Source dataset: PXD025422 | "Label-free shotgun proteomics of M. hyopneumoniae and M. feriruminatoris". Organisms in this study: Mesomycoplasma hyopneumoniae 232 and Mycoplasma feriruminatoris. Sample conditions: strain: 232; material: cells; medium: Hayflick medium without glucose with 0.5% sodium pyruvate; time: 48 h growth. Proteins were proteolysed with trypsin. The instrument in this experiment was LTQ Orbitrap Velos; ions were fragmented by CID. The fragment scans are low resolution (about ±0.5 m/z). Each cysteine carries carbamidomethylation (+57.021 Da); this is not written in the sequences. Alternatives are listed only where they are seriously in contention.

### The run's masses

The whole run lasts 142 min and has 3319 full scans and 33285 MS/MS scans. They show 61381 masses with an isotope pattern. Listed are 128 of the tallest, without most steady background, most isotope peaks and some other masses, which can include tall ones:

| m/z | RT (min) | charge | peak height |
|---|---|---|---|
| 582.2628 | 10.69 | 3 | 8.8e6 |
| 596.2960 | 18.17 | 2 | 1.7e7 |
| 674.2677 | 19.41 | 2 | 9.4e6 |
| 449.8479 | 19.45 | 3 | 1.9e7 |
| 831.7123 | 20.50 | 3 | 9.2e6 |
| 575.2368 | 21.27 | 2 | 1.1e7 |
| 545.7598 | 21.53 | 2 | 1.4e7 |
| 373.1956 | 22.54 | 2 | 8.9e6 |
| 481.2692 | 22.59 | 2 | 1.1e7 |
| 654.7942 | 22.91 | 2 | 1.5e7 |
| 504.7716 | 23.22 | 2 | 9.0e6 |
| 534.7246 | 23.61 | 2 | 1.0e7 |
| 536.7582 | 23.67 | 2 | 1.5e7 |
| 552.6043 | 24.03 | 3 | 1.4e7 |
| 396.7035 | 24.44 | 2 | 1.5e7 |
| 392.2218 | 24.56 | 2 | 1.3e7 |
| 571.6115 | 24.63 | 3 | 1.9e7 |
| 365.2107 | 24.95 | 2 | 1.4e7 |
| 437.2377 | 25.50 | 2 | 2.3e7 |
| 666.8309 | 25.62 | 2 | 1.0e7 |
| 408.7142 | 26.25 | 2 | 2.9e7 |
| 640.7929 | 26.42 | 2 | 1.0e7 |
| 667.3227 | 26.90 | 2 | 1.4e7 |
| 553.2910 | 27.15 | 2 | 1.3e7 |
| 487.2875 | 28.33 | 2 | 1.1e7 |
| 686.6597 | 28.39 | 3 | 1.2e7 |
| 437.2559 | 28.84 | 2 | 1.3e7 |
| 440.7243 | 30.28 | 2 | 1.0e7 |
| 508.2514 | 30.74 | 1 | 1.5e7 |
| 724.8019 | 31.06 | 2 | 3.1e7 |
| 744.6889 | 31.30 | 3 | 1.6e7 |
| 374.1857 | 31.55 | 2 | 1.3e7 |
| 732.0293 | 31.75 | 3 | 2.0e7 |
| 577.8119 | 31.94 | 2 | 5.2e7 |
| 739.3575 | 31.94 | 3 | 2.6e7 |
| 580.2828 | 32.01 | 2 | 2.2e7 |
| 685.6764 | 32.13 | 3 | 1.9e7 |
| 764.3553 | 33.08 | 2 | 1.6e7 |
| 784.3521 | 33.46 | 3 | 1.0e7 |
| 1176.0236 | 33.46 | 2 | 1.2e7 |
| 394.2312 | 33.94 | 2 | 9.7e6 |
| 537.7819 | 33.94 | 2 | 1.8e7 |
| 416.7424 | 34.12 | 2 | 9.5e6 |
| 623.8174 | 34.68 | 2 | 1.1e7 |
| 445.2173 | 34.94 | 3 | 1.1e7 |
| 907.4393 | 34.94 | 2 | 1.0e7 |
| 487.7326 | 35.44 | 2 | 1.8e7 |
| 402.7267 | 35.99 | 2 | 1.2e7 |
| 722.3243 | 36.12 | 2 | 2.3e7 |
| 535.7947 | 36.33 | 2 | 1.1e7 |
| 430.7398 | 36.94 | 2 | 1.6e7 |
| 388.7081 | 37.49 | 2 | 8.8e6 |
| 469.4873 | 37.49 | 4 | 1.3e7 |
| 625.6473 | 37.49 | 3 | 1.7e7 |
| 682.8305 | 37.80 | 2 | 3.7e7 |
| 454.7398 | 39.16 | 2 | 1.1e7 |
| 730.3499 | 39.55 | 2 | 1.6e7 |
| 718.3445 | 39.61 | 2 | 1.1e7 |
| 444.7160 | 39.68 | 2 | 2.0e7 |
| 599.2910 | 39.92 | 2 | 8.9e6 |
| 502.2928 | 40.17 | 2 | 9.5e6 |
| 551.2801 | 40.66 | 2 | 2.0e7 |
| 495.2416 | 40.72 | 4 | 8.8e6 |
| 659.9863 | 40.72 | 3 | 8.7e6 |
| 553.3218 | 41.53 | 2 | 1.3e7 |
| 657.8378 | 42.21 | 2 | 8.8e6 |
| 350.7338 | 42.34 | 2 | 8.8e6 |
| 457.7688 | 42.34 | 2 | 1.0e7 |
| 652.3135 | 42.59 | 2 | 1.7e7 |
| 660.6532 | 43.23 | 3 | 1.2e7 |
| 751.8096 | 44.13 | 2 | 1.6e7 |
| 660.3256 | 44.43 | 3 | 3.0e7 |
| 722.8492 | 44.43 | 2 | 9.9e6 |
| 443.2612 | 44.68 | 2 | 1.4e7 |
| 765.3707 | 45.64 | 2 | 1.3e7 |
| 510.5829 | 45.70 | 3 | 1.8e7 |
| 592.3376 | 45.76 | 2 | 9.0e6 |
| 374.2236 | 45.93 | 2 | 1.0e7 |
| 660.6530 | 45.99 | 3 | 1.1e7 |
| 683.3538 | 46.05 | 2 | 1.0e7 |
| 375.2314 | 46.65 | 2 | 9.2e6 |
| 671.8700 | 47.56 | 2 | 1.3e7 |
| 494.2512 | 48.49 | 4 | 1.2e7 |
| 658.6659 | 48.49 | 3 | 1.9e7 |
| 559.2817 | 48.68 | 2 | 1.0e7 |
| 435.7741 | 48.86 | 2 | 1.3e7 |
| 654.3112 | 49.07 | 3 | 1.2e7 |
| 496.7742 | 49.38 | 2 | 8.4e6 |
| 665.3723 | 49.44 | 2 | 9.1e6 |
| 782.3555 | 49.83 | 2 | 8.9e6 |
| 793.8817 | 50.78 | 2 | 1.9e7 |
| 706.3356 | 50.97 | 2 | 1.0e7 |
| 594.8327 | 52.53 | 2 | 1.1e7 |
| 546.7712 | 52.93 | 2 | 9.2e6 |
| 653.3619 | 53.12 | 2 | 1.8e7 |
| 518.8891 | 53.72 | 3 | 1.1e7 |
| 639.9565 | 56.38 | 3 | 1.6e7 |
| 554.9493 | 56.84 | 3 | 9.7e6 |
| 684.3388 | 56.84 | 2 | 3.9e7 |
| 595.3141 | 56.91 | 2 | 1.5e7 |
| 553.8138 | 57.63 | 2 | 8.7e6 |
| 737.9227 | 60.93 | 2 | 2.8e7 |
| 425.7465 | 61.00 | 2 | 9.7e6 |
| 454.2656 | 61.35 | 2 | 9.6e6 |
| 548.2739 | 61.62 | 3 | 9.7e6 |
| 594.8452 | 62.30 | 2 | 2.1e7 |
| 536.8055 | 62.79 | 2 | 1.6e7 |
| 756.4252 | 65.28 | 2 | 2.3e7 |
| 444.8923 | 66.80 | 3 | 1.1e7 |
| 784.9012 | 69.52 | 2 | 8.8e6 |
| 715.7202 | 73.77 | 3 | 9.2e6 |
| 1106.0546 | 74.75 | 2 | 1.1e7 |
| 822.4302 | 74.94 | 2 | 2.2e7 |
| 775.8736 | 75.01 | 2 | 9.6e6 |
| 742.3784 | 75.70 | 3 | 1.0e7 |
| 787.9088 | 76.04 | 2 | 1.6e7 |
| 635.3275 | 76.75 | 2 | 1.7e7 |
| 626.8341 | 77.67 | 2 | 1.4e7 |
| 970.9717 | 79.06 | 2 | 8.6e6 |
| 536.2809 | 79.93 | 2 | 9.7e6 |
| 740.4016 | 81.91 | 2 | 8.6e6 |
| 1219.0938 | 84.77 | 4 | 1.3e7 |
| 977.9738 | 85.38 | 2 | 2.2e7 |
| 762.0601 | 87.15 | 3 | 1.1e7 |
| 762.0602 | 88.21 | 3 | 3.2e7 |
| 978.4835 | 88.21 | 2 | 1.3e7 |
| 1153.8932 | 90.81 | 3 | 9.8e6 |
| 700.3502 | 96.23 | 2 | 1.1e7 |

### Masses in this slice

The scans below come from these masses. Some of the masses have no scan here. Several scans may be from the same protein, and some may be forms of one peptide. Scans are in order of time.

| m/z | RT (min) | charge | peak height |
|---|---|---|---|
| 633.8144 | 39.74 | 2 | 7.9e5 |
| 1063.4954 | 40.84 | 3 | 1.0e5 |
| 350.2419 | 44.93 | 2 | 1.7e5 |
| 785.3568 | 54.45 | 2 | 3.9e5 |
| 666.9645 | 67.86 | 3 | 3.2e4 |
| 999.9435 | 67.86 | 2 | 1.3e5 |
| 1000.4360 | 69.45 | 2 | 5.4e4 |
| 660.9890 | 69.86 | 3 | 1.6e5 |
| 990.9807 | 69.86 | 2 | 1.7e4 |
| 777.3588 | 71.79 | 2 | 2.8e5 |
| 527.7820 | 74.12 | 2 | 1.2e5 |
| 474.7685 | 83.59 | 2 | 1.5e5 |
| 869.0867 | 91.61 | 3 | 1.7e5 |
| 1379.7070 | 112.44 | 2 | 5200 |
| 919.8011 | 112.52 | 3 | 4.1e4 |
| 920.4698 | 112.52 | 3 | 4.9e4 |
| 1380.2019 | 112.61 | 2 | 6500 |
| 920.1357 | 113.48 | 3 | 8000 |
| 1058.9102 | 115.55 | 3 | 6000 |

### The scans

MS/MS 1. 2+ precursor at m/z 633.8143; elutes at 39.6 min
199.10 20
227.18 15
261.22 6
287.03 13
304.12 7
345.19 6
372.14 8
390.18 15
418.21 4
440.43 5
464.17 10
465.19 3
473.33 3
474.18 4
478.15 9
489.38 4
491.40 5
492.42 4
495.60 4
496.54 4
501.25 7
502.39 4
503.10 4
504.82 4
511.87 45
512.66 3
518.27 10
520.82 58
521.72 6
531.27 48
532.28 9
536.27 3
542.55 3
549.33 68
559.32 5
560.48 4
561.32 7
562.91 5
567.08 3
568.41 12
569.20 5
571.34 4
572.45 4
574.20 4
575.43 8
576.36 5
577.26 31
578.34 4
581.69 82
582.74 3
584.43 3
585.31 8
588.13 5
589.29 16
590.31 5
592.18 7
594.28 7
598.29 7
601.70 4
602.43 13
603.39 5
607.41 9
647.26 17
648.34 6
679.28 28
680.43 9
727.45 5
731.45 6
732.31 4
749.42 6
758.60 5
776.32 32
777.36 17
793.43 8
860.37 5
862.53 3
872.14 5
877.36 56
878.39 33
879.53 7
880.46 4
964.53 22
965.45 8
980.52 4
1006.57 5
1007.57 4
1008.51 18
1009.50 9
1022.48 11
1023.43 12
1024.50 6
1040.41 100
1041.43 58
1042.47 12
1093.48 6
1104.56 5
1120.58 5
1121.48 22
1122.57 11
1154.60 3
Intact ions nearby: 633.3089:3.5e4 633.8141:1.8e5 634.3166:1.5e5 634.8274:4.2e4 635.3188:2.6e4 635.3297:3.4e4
Match: LLYTEEQENK
Assignment confidence: 0.99
Could also be: -
Protein: LppA family lipoprotein (mhp682, Q5ZZM5, Mesomycoplasma hyopneumoniae)
Ion assignments: 1040.41: y8; 520.82: y8++; 1041.43: y8 13C; 877.36: y7; 511.87: y8-H2O++; 878.39: y7 13C; 776.32: y6; 577.26: y9++; 199.10: a2; 777.36: y6 13C; 647.26: y5; 390.18: y3 or b3; 227.18: b2; 1023.43: y8-NH3; 568.41: y9-H2O++; 1022.48: y8-H2O; 518.27: y4; 501.25: y4-NH3; 648.34: y5 13C; 261.22: y2; 749.42: b6; 1024.50: y8-NH3 13C; 491.40: b4; 1006.57: b8; 1120.58: b9; 473.33: b4-H2O

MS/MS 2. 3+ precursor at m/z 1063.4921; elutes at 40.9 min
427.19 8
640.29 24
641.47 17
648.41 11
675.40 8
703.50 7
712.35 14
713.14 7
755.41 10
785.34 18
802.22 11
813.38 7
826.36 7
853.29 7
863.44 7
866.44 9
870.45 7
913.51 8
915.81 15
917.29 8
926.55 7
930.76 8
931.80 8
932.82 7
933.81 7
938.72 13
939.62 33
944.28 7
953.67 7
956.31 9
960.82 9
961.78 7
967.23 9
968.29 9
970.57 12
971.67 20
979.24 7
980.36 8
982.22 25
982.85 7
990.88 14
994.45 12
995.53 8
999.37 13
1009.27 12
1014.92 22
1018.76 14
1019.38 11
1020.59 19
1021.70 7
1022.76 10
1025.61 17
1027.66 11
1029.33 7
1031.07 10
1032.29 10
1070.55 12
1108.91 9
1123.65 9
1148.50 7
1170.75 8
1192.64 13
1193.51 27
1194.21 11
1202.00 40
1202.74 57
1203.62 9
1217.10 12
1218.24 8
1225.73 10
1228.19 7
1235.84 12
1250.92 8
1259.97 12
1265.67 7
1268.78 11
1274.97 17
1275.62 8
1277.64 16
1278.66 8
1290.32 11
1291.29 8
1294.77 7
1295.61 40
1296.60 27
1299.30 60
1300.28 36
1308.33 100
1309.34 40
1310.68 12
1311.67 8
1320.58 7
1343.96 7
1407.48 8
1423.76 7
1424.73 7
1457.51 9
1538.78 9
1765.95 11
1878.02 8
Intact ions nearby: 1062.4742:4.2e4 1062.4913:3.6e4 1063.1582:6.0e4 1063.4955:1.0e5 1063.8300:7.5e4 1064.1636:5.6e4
Match: DEISKPN(+0.98)GEN(+0.98)PQPELDKPQAEDDHQVEK
Assignment confidence: 0.65
Could also be: DEISKPN(+0.98)GENPQ(+0.98)PELDKPQAEDDHQVEK 0.30
Protein: LppA family lipoprotein (mhp682, Q5ZZM5, Mesomycoplasma hyopneumoniae)
Ion assignments for the leading candidate: 1308.33: y23++; 1202.74: y21++; 1295.61: y11; 939.62: y16++; 1296.60: y11 13C; 640.29: y5; 1014.92: b27+++; 785.34: b7; 1274.97: b23++; 1277.64: y11-H2O; 915.81: y24+++; 712.35: y12++; 999.37: y8; 1259.97: y22++; 1070.55: y9; 802.22: y21+++; 648.41: y11++; 1765.95: b16; 755.41: y6; 1538.78: y13; 1457.51: b26++; 1278.66: y11-H2O 13C; 427.19: b4-H2O; 1878.02: y16; 1424.73: y12 13C; 870.45: y7; 1423.76: y12; 853.29: y7-NH3

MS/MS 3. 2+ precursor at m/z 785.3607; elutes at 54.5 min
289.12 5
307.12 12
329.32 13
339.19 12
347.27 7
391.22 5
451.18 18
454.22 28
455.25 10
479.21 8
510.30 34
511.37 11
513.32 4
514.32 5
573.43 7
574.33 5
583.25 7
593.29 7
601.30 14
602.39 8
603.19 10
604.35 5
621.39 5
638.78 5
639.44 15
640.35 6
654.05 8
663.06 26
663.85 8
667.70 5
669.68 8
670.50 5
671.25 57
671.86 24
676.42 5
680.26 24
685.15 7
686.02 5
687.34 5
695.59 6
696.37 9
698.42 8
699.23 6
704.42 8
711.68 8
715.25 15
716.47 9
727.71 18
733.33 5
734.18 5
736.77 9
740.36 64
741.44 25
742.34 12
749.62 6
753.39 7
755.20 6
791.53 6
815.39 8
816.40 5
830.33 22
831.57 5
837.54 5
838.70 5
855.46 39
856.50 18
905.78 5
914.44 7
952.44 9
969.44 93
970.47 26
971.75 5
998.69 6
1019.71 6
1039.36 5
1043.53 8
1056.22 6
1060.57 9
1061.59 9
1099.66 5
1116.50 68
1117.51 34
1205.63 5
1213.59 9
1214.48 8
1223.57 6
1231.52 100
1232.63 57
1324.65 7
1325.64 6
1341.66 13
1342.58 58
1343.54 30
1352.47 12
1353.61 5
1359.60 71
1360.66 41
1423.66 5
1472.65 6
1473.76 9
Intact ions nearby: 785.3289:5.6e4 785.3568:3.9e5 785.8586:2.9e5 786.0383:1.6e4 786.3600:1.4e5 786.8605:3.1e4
Match: PIQDFNDTEYEAK
Assignment confidence: 0.99
Could also be: -
Protein: LppA family lipoprotein (mhp682, Q5ZZM5, Mesomycoplasma hyopneumoniae)
Ion assignments: 1231.52: y10; 969.44: y8; 1359.60: y11; 1116.50: y9; 740.36: y6; 1342.58: y11-NH3; 1232.63: y10 13C; 671.25: y11-H2O++; 1360.66: y11 13C; 855.46: y7; 1117.51: y9 13C; 510.30: y4; 1343.54: y11-NH3 13C; 454.22: b4; 970.47: y8 13C; 741.44: y6 13C; 680.26: y11++; 830.33: b7; 856.50: y7 13C; 639.44: y5; 715.25: b6; 601.30: b5; 1341.66: y11-H2O; 339.19: b3; 1352.47: b11; 511.37: y4 13C; 455.25: b4 13C; 1060.57: b9; 952.44: y8-NH3; 736.77: y12++; 1213.59: y10-H2O; 1043.53: b9-NH3; 698.42: b6-NH3; 573.43: a5; 347.27: y3; 583.25: b5-H2O; 914.44: b8-NH3; 1472.65: y12; 640.35: y5 13C; 1223.57: b10; 687.34: a6; 621.39: y5-H2O; 1423.66: b12; 1353.61: b11 13C; 1205.63: b10-H2O

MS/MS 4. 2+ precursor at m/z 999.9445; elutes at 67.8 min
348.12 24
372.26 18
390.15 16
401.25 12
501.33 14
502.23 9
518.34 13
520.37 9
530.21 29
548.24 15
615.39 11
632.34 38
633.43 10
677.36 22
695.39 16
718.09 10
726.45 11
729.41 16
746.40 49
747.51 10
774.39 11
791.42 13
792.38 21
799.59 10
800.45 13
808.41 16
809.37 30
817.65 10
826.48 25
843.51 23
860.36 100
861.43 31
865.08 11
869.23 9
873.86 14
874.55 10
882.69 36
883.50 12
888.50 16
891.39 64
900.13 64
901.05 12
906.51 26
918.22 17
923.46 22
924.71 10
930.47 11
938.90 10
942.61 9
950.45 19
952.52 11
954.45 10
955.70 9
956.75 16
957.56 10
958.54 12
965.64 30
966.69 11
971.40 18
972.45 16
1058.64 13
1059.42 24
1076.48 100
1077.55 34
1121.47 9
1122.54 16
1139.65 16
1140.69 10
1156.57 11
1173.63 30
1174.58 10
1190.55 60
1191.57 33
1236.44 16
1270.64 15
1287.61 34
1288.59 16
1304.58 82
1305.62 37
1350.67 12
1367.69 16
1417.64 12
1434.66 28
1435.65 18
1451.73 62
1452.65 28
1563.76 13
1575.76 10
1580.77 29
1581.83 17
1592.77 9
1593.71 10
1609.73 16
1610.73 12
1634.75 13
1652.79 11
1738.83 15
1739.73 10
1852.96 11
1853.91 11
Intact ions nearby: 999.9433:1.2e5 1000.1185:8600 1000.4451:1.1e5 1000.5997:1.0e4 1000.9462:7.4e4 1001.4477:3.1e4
Match: SIFAEFNNSENNNQENK
Assignment confidence: 0.99
Could also be: -
Protein: LppA family lipoprotein (mhp682, Q5ZZM5, Mesomycoplasma hyopneumoniae)
Ion assignments: 1076.48: y9; 860.36: y7; 1304.58: y11; 900.13: y15++; 1451.73: y12; 1190.55: y10; 746.40: y6; 632.34: y5; 1305.62: y11 13C; 1077.55: y9 13C; 1191.57: y10 13C; 861.43: y7 13C; 809.37: b7; 1580.77: y13; 1452.65: y12 13C; 1434.66: y12-NH3; 906.51: b8-NH3; 826.48: y14++; 1059.42: y9-NH3; 348.12: b3; 677.36: b6-H2O; 923.46: b8; 792.38: b7-NH3; 372.26: y3-H2O; 1435.65: y12-NH3 13C; 971.40: y8-H2O; 1581.83: y13 13C; 1609.73: b14; 390.15: y3; 1139.65: b10; 1367.69: b12; 1122.54: b10-NH3; 695.39: b6; 548.24: b5; 1738.83: b15; 791.42: b7-H2O; 518.34: y4; 1350.67: b12-NH3; 401.25: b4-H2O; 1610.73: b14 13C; 726.45: y12++; 1852.96: b16; 1853.91: b16 13C; 1739.73: b15 13C; 747.51: y6 13C; 633.43: y5 13C; 1140.69: b10 13C; 1593.71: b14-NH3 13C; 1592.77: b14-NH3; 520.37: a5; 1121.47: b10-H2O

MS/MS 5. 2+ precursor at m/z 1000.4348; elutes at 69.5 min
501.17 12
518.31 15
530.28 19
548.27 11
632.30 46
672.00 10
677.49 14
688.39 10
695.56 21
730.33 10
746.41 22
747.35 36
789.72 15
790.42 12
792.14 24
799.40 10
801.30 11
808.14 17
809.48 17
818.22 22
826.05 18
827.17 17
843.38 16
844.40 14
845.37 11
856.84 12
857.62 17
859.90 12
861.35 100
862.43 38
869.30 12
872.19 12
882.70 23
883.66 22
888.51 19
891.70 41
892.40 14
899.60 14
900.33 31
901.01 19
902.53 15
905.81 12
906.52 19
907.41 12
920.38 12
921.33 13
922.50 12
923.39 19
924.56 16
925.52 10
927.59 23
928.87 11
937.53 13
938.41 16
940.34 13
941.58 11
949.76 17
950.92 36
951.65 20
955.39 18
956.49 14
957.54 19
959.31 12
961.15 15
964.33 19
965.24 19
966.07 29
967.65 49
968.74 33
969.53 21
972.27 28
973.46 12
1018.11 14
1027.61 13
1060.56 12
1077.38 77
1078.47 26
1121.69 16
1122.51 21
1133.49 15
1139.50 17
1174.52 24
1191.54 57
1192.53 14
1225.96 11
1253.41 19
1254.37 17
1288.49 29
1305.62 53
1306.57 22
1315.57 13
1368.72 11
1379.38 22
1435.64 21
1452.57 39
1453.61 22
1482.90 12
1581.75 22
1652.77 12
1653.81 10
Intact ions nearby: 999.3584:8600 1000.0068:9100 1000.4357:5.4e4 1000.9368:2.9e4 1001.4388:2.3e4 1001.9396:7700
Compared with scan 4, this peptide measures about 0.98 Da heavier. The peaks in common include scan 4's b5, b7, b8, b10, y4, y5 and y15++.
Match: SIFAEFNNSENN(+0.98)NQENK
Assignment confidence: 0.85
Could also be: SIFAEFNNSEN(+0.98)NNQENK 0.10
Protein: LppA family lipoprotein (mhp682, Q5ZZM5, Mesomycoplasma hyopneumoniae)
Ion assignments for the leading candidate: 861.35: y7; 1077.38: y9; 1191.54: y10; 1305.62: y11; 632.30: y5; 1452.57: y12; 862.43: y7 13C; 747.35: y6; 900.33: y15++; 1288.49: y11-NH3; 1078.47: y9 13C; 1306.57: y11 13C; 1581.75: y13; 1453.61: y12 13C; 1122.51: b10-NH3; 923.39: b8; 530.28: b5-H2O; 809.48: b7; 1139.50: b10; 843.38: y7-H2O; 518.31: y4; 1192.53: y10 13C; 1652.77: y14; 548.27: b5; 730.33: y6-NH3; 1653.81: y14 13C

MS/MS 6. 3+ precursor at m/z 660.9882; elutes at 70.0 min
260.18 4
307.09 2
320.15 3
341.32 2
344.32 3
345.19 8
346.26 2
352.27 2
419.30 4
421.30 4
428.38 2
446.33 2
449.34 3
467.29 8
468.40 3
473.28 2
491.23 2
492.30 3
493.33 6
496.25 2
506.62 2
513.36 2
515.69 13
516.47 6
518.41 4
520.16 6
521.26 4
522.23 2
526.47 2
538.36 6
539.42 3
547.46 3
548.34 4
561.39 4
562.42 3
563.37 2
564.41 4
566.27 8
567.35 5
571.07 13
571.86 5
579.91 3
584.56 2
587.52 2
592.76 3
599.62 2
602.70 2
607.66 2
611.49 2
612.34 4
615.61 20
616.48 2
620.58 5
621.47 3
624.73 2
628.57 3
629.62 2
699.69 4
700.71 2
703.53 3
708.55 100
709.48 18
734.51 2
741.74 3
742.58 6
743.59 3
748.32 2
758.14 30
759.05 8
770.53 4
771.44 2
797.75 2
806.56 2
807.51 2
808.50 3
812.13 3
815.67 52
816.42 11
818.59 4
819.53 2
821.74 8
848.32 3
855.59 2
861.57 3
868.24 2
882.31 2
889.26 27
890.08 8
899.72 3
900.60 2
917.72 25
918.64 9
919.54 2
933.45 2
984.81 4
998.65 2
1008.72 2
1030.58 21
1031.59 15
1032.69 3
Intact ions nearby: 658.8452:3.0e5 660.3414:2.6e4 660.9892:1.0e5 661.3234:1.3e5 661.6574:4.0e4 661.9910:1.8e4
Match: FGFDVVSAQPDDEKGELK
Assignment confidence: 0.99
Could also be: -
Protein: LppA family lipoprotein (mhp682, Q5ZZM5, Mesomycoplasma hyopneumoniae)
Ion assignments: 708.55: y13++; 815.67: y15++; 758.14: y14++; 889.26: y16++; 917.72: y17++; 1030.58: y9; 615.61: y11++; 1031.59: y9 13C; 571.07: y10-H2O++; 515.69: y9++ or b10-H2O++; 566.27: b5; 818.59: y7; 260.18: y2; 703.53: y6; 446.33: y4; 819.53: y7 13C

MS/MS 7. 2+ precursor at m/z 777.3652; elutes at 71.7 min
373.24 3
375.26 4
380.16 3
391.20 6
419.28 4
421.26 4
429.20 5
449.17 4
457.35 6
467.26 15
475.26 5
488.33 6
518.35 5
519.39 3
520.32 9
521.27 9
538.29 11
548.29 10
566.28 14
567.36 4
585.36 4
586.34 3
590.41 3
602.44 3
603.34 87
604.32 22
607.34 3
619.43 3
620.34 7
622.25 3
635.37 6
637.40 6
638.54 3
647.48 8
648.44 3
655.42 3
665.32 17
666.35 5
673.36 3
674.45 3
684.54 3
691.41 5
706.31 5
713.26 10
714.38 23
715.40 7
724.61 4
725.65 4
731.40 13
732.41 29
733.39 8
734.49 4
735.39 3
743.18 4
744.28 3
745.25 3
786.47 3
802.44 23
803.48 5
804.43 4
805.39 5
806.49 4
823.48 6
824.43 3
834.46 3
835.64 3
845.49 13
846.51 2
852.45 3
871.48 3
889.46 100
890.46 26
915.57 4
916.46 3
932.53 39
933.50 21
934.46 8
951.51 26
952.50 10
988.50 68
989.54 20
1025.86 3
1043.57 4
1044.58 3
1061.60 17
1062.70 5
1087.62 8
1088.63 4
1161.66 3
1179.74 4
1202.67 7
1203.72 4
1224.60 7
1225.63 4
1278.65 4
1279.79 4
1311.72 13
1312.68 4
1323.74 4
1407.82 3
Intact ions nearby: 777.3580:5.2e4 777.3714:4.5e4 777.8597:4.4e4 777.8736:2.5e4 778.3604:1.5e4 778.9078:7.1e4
Relative to scan 6, this peptide measures about 427.23 Da lighter. Recurring here: scan 6's b5. Moved by the same mass: that scan's y7 to 391.20 (y3 here), y9 to 603.34 (y5 here).
Match: FGFDVVSAQPDDEK
Assignment confidence: 0.90
Could also be: -
Protein: LppA family lipoprotein (mhp682, Q5ZZM5, Mesomycoplasma hyopneumoniae)
Ion assignments: 889.46: y8; 603.34: y5; 988.50: y9; 890.46: y8 13C; 951.51: b9; 802.44: y7; 714.38: y6-NH3; 604.32: y5 13C; 989.54: y9 13C; 665.32: b6; 467.26: b4; 566.28: b5; 731.40: y6; 538.29: a5; 952.50: b9 13C; 548.29: b5-H2O; 647.48: b6-H2O; 1087.62: y10; 715.40: y6-NH3 13C; 1202.67: y11; 637.40: a6; 823.48: b8; 488.33: y4-H2O; 391.20: y3; 805.39: b8-H2O; 803.48: y7 13C; 666.35: b6 13C; 1088.63: y10 13C; 1203.72: y11 13C; 585.36: y5-H2O; 1279.79: b12 13C; 1278.65: b12; 449.17: b4-H2O; 806.49: b8-H2O 13C; 567.36: b5 13C; 824.43: b8 13C; 373.24: y3-H2O; 871.48: y8-H2O; 648.44: b6-H2O 13C

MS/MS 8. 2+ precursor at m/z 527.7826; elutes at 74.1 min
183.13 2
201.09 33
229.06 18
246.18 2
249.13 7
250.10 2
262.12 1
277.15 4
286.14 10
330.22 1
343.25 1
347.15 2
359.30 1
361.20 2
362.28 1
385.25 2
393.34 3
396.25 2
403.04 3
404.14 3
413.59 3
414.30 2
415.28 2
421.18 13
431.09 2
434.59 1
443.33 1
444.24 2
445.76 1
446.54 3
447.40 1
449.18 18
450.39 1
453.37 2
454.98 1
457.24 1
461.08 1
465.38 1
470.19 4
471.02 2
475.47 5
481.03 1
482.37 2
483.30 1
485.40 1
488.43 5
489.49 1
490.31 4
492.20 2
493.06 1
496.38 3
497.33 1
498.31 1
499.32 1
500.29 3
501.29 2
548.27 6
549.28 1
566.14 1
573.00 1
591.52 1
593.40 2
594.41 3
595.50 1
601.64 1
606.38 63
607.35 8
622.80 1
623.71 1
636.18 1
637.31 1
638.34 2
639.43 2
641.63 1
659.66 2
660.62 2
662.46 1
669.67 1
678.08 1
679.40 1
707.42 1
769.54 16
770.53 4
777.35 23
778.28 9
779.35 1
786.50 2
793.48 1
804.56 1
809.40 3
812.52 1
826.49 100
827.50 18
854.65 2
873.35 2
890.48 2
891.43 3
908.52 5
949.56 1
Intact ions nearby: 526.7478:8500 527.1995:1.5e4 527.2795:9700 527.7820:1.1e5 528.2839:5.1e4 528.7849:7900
Match: DLGYVNFVK
Assignment confidence: 0.99
Could also be: -
Protein: LppA family lipoprotein (mhp682, Q5ZZM5, Mesomycoplasma hyopneumoniae)
Ion assignments: 826.49: y7; 606.38: y5; 201.09: a2; 827.50: y7 13C; 449.18: b4; 229.06: b2; 769.54: y6; 421.18: a4; 286.14: b3; 607.35: y5 13C; 548.27: b5; 908.52: b8; 470.19: y8++; 490.31: y4-NH3; 770.53: y6 13C; 891.43: b8-NH3; 393.34: y3; 246.18: y2; 385.25: y6++; 549.28: b5 13C

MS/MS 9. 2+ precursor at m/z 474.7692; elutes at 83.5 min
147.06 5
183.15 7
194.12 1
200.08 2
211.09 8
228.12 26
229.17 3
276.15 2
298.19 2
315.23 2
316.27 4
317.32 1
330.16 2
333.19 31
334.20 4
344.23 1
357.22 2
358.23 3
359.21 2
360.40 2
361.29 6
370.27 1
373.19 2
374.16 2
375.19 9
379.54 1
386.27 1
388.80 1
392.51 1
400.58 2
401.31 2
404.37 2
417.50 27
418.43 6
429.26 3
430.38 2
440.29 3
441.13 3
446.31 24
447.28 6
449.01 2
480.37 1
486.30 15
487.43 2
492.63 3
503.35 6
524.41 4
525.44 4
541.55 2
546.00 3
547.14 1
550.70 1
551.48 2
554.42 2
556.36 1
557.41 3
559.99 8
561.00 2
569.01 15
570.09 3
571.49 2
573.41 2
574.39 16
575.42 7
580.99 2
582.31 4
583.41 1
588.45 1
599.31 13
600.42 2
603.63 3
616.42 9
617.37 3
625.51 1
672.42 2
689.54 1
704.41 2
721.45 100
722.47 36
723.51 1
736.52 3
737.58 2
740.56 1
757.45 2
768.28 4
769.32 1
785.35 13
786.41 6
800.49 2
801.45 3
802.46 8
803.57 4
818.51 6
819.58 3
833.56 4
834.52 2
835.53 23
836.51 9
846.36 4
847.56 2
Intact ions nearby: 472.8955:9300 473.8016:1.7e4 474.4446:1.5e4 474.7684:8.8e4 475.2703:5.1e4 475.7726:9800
Match: LNFQLWK
Assignment confidence: 0.99
Could also be: -
Protein: LppA family lipoprotein (mhp682, Q5ZZM5, Mesomycoplasma hyopneumoniae)
Ion assignments: 721.45: y5; 722.47: y5 13C; 333.19: y2; 228.12: b2; 446.31: y3; 835.53: y6; 574.39: y4; 486.30: b4-NH3; 785.35: b6-NH3; 599.31: b5-NH3; 836.51: y6 13C; 375.19: b3; 616.42: b5; 211.09: b2-NH3; 802.46: b6; 575.42: y4 13C; 447.28: y3 13C; 818.51: y6-NH3; 361.29: y5++; 786.41: b6-NH3 13C; 503.35: b4; 147.06: y1; 803.57: b6 13C; 316.27: y2-NH3; 358.23: b3-NH3; 819.58: y6-NH3 13C; 617.37: b5 13C; 429.26: y3-NH3; 557.41: y4-NH3; 600.42: b5-NH3 13C; 487.43: b4-NH3 13C

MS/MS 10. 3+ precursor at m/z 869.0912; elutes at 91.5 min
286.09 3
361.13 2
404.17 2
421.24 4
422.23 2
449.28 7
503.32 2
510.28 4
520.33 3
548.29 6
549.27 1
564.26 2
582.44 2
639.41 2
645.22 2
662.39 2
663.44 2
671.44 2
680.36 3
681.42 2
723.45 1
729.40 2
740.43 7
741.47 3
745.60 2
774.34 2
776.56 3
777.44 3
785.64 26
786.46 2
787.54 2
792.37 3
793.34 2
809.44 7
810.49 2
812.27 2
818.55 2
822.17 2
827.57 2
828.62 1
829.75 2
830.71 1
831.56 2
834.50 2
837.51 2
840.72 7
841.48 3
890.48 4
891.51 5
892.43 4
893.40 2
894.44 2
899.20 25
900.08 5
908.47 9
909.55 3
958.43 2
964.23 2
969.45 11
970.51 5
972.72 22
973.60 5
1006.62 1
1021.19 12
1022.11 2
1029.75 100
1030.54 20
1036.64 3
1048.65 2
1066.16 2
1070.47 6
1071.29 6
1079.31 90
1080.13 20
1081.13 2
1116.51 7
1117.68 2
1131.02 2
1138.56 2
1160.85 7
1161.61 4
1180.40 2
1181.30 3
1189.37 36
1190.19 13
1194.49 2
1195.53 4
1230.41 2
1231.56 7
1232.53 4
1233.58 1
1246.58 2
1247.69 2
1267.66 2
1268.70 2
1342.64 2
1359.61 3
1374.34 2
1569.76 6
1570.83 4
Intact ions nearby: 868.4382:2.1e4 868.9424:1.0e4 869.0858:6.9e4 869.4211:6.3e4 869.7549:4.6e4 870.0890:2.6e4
Compared with scan 3, this peptide measures about 1035.54 Da heavier. Shared peaks include scan 3's y4, y6, y8, y9, y10, y11 and y11++.
Match: DLGYVNFVKPIQDFNDTEYEAK
Assignment confidence: 0.99
Could also be: -
Protein: LppA family lipoprotein (mhp682, Q5ZZM5, Mesomycoplasma hyopneumoniae)
Ion assignments: 1029.75: y17++; 1079.31: y18++; 1189.37: y20++; 785.64: y13++; 899.20: y15++; 972.72: y16++; 1021.19: y17-NH3++; 969.45: y8; 908.47: b8; 1231.56: y10; 1160.85: y19++; 740.43: y6; 809.44: b7; 449.28: b4; 1116.51: y9; 548.29: b5; 1569.76: y13; 970.51: y8 13C; 891.51: b8-NH3; 510.28: y4; 1570.83: y13 13C; 421.24: a4; 1232.53: y10 13C; 792.37: b7-NH3; 286.09: b3; 680.36: y11++; 1359.61: y11; 741.47: y6 13C; 909.55: b8 13C; 1036.64: b9; 520.33: a5; 1246.58: b11; 1117.68: y9 13C; 745.60: b13++; 662.39: b6; 1247.69: b11 13C; 793.34: b7-NH3 13C; 810.49: b7 13C; 549.27: b5 13C

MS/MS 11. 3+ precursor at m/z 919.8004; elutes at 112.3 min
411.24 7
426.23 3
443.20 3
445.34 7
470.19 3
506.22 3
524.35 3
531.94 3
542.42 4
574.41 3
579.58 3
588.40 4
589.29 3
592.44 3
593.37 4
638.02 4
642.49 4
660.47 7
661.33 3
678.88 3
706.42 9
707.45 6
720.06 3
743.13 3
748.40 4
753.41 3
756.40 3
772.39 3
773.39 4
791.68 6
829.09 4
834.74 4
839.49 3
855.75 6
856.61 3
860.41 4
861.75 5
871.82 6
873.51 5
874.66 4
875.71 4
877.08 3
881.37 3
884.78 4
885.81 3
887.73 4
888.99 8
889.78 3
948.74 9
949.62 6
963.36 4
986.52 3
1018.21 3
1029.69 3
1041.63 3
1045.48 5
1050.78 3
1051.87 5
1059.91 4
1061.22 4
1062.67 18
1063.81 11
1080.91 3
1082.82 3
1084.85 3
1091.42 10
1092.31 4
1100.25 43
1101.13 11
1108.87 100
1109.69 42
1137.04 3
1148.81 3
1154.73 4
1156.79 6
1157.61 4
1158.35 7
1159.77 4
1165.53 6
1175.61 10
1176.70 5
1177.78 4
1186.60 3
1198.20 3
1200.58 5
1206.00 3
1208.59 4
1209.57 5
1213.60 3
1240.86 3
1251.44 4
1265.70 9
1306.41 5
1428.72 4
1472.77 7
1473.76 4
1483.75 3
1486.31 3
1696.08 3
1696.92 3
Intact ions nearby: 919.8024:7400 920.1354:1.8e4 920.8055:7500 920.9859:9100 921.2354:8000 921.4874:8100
Match: EVISLPFFNESGYVLNNQNFGAGLK
Assignment confidence: 0.99
Could also be: -
Protein: LppA family lipoprotein (mhp682, Q5ZZM5, Mesomycoplasma hyopneumoniae)
Ion assignments: 1108.87: y20++; 1062.67: y10; 1063.81: y10 13C; 1175.61: y11; 948.74: y9; 706.42: y7; 445.34: y5; 949.62: y9 13C; 542.42: b5; 638.02: y12++; 592.44: y6; 1483.75: b13

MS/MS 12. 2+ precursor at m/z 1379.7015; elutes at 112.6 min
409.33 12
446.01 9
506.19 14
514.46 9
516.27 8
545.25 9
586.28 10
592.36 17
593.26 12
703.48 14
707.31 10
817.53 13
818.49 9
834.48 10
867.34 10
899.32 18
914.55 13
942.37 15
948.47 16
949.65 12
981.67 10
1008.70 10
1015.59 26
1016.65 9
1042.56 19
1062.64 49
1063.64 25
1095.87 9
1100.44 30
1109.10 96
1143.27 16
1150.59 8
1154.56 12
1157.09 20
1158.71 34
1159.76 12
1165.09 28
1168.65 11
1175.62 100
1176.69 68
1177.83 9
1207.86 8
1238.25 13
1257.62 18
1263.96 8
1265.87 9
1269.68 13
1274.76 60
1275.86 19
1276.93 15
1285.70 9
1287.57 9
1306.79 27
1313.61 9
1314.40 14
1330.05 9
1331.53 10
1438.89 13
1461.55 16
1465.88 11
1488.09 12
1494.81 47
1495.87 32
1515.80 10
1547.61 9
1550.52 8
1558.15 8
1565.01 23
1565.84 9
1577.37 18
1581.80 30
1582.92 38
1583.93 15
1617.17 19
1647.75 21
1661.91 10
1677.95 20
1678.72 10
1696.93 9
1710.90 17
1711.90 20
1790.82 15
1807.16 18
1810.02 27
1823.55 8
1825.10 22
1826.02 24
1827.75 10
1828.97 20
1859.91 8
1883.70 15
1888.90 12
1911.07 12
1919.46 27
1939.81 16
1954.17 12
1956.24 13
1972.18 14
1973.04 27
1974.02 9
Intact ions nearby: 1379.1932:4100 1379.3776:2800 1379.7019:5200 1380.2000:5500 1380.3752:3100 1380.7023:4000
Match: EVISLPFFNESGYVLNNQNFGAGLK with an M+1 precursor
Assignment confidence: 0.99
Could also be: -
Protein: LppA family lipoprotein (mhp682, Q5ZZM5, Mesomycoplasma hyopneumoniae)
Ion assignments: 1175.62: y11; 1274.76: y12; 1062.64: y10; 1494.81: y14; 1582.92: b14; 1158.71: b10-H2O; 1495.87: y14 13C; 1581.80: y15; 1810.02: b16; 1063.64: y10 13C; 1826.02: y17 13C; 1825.10: y17; 1677.95: b15-H2O; 1711.90: y16 13C; 1275.86: y12 13C; 592.36: y6; 1710.90: y16; 948.47: y9; 1583.93: b14 13C; 1972.18: y18; 817.53: y8-NH3; 949.65: y9 13C; 1465.88: b13-H2O; 834.48: y8; 514.46: a5

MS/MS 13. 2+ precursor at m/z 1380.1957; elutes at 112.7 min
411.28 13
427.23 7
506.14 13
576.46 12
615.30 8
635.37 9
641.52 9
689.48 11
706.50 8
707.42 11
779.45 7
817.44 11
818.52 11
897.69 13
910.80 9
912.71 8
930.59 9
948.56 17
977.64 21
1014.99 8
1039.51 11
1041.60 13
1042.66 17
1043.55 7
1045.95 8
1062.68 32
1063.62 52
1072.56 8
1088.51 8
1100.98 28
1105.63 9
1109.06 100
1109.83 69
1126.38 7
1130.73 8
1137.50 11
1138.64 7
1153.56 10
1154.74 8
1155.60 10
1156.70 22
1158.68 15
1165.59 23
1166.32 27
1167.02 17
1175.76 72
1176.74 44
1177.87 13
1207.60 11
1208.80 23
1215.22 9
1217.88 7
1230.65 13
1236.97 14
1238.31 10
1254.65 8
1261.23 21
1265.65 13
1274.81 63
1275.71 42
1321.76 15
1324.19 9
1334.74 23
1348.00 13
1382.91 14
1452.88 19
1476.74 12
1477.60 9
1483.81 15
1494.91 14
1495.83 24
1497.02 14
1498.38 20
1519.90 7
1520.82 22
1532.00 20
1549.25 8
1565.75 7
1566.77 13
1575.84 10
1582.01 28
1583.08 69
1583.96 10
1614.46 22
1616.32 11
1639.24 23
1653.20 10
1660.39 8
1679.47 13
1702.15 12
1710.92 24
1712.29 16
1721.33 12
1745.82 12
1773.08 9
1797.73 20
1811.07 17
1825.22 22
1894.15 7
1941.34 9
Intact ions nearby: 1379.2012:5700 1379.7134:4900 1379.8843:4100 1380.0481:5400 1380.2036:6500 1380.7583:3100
Match: EVISLPFFN(+0.98)ESGYVLNNQNFGAGLK with an M+1 precursor
Assignment confidence: 0.90
Could also be: -
Protein: LppA family lipoprotein (mhp682, Q5ZZM5, Mesomycoplasma hyopneumoniae)
Ion assignments: 1109.06: y20++; 1175.76: y11; 1274.81: y12; 1176.74: y11 13C; 1275.71: y12 13C; 1062.68: y10; 1582.01: y15; 1710.92: y16; 948.56: y9; 1811.07: b16; 1321.76: b12; 1158.68: y11-NH3; 1494.91: y14; 411.28: b4-H2O; 1566.77: b14-NH3; 689.48: y7-NH3; 930.59: y9-H2O; 706.50: y7; 1565.75: b14-H2O

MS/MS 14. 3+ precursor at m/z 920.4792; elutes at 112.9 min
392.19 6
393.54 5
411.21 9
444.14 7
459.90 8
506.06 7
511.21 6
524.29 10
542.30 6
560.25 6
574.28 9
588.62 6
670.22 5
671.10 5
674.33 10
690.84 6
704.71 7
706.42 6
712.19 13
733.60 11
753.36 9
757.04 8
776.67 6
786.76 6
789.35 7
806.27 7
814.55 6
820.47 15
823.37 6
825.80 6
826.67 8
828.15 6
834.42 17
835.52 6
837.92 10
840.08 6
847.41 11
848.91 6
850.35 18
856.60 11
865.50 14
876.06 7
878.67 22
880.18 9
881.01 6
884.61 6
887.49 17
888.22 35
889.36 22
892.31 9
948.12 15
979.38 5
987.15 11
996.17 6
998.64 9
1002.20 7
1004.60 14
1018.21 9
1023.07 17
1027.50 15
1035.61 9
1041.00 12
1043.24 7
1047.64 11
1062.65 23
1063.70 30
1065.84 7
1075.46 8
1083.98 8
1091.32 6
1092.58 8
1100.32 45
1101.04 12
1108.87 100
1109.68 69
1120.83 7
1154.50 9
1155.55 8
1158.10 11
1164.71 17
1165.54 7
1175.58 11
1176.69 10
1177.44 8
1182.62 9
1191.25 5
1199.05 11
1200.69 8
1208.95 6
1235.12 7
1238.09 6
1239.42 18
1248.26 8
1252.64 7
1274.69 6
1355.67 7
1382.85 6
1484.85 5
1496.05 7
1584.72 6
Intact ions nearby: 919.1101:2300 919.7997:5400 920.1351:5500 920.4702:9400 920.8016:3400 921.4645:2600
Match: EVISLPFFN(+0.98)ESGYVLNNQNFGAGLK with an M+1 precursor
Assignment confidence: 0.45
Could also be: EVISLPFFNESGYVLNNQNFGAGLK with an M+2 precursor 0.30; EVISLPFFNESGYVLN(+0.98)NQNFGAGLK with an M+1 precursor 0.10; other 0.15
Protein: LppA family lipoprotein (mhp682, Q5ZZM5, Mesomycoplasma hyopneumoniae)
Ion assignments for the leading candidate: 1108.87: y20++; 1062.65: y10; 834.42: y8; 1175.58: y11; 987.15: y18++; 524.29: b5-H2O; 574.28: y6-H2O; 411.21: b4-H2O; 1018.21: b18-H2O++; 1083.98: b19++; 542.30: b5; 848.91: b15++; 835.52: y8 13C; 706.42: y7; 1274.69: y12; 1484.85: b13

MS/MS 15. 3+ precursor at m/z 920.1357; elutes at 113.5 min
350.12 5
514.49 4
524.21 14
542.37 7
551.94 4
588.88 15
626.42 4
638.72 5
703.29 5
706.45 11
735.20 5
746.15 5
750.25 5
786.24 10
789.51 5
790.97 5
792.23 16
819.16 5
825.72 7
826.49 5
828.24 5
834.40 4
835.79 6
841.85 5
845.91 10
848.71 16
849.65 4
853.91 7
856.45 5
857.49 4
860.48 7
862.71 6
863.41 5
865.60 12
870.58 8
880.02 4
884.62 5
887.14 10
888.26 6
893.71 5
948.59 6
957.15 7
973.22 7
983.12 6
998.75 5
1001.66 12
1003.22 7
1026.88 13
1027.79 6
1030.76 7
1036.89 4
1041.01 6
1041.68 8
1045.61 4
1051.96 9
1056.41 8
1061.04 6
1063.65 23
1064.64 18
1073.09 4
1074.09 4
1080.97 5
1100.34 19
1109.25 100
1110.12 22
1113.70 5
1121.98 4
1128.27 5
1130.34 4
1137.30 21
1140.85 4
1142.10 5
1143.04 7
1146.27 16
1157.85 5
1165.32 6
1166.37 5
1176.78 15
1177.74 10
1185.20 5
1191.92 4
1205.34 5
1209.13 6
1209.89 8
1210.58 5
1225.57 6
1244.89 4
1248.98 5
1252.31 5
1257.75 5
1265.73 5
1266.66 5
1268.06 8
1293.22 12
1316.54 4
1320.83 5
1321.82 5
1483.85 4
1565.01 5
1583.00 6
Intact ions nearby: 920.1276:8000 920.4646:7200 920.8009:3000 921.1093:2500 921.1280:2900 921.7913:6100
Compared with scan 11, this peptide measures about 1.01 Da heavier. Recurring here: scan 11's b5, b13, y7, y9 and y20++.
Match: EVISLPFFNESGYVLN(+0.98)NQNFGAGLK
Assignment confidence: 0.80
Could also be: EVISLPFFNESGYVLNN(+0.98)QNFGAGLK 0.10
Protein: LppA family lipoprotein (mhp682, Q5ZZM5, Mesomycoplasma hyopneumoniae)
Ion assignments for the leading candidate: 1109.25: y20++; 1063.65: y10; 1100.34: y20-H2O++; 1064.64: y10 13C; 848.71: b15++; 792.23: y15++ or b14++; 588.88: y11++ or b10++; 1176.78: y11 or b10; 1026.88: b18++; 706.45: y7; 1051.96: y19-H2O++ or y19-NH3++; 542.37: b5; 948.59: y9; 1320.83: b12; 1265.73: y23++; 1483.85: b13

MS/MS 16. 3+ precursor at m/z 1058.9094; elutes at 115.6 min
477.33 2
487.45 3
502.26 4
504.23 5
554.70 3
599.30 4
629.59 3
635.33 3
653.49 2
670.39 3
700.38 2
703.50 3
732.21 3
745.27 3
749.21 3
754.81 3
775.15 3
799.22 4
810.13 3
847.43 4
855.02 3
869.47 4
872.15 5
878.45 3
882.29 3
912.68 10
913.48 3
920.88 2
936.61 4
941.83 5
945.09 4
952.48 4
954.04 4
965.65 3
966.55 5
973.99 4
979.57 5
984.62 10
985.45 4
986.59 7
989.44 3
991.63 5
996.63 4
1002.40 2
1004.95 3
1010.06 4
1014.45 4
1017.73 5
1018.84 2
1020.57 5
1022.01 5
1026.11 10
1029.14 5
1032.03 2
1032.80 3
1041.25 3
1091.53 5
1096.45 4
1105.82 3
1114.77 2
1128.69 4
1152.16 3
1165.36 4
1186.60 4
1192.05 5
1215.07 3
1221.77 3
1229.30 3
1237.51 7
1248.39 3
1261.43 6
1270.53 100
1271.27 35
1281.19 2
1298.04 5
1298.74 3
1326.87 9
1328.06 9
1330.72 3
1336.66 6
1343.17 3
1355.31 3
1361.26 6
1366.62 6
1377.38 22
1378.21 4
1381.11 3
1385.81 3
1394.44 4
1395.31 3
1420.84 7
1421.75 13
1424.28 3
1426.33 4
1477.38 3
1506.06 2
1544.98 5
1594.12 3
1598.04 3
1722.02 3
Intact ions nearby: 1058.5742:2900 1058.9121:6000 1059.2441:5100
Match: GYLSTLPNTLYITTSLQNDLPLTIIHSGK with an M+1 precursor
Assignment confidence: 0.75
Could also be: GYLSTLPNTLYITTSLQN(+0.98)DLPLTIIHSGK 0.10; other 0.15
Protein: LppA family lipoprotein (mhp682, Q5ZZM5, Mesomycoplasma hyopneumoniae)
Ion assignments for the leading candidate: 1270.53: y23++; 1377.38: y25++; 912.68: y25-H2O+++; 1326.87: y24++; 1336.66: b12; 965.65: y9; 635.33: b6

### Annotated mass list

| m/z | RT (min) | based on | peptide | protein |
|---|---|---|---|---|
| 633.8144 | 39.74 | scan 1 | LLYTEEQENK | mhp682 |
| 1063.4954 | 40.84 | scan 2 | DEISKPN(+0.98)GEN(+0.98)PQPELDKPQAEDDHQVEK (site uncertain) | mhp682 |
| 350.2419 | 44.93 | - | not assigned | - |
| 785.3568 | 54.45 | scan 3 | PIQDFNDTEYEAK | mhp682 |
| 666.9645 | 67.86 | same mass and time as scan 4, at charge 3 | SIFAEFNNSENNNQENK | mhp682 |
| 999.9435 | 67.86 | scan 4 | SIFAEFNNSENNNQENK | mhp682 |
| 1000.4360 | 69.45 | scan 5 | SIFAEFNNSENN(+0.98)NQENK (site uncertain) | mhp682 |
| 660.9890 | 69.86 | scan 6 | FGFDVVSAQPDDEKGELK | mhp682 |
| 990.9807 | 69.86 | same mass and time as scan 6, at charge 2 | FGFDVVSAQPDDEKGELK | mhp682 |
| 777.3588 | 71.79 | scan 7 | FGFDVVSAQPDDEK | mhp682 |
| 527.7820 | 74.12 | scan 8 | DLGYVNFVK | mhp682 |
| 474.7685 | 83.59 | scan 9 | LNFQLWK | mhp682 |
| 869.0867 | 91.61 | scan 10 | DLGYVNFVKPIQDFNDTEYEAK | mhp682 |
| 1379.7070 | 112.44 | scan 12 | EVISLPFFNESGYVLNNQNFGAGLK with an M+1 precursor | mhp682 |
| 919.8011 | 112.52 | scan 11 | EVISLPFFNESGYVLNNQNFGAGLK | mhp682 |
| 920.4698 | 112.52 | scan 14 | EVISLPFFN(+0.98)ESGYVLNNQNFGAGLK with an M+1 precursor (uncertain) | mhp682 |
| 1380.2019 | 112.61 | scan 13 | EVISLPFFN(+0.98)ESGYVLNNQNFGAGLK with an M+1 precursor | mhp682 |
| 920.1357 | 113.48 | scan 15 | EVISLPFFNESGYVLN(+0.98)NQNFGAGLK (site uncertain) | mhp682 |
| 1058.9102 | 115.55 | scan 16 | GYLSTLPNTLYITTSLQNDLPLTIIHSGK with an M+1 precursor (modification uncertain) | mhp682 |

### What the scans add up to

- Scans 1, 2, 3, 4, 5, 6, 7, 8, 9, 10, 11, 12, 13, 14, 15 and 16: 11 peptides of LppA family lipoprotein (mhp682, Q5ZZM5, Mesomycoplasma hyopneumoniae). These scans cover residues 100-127, 151-179, 184-205, 245-254 and 284-350 of its 521 residues.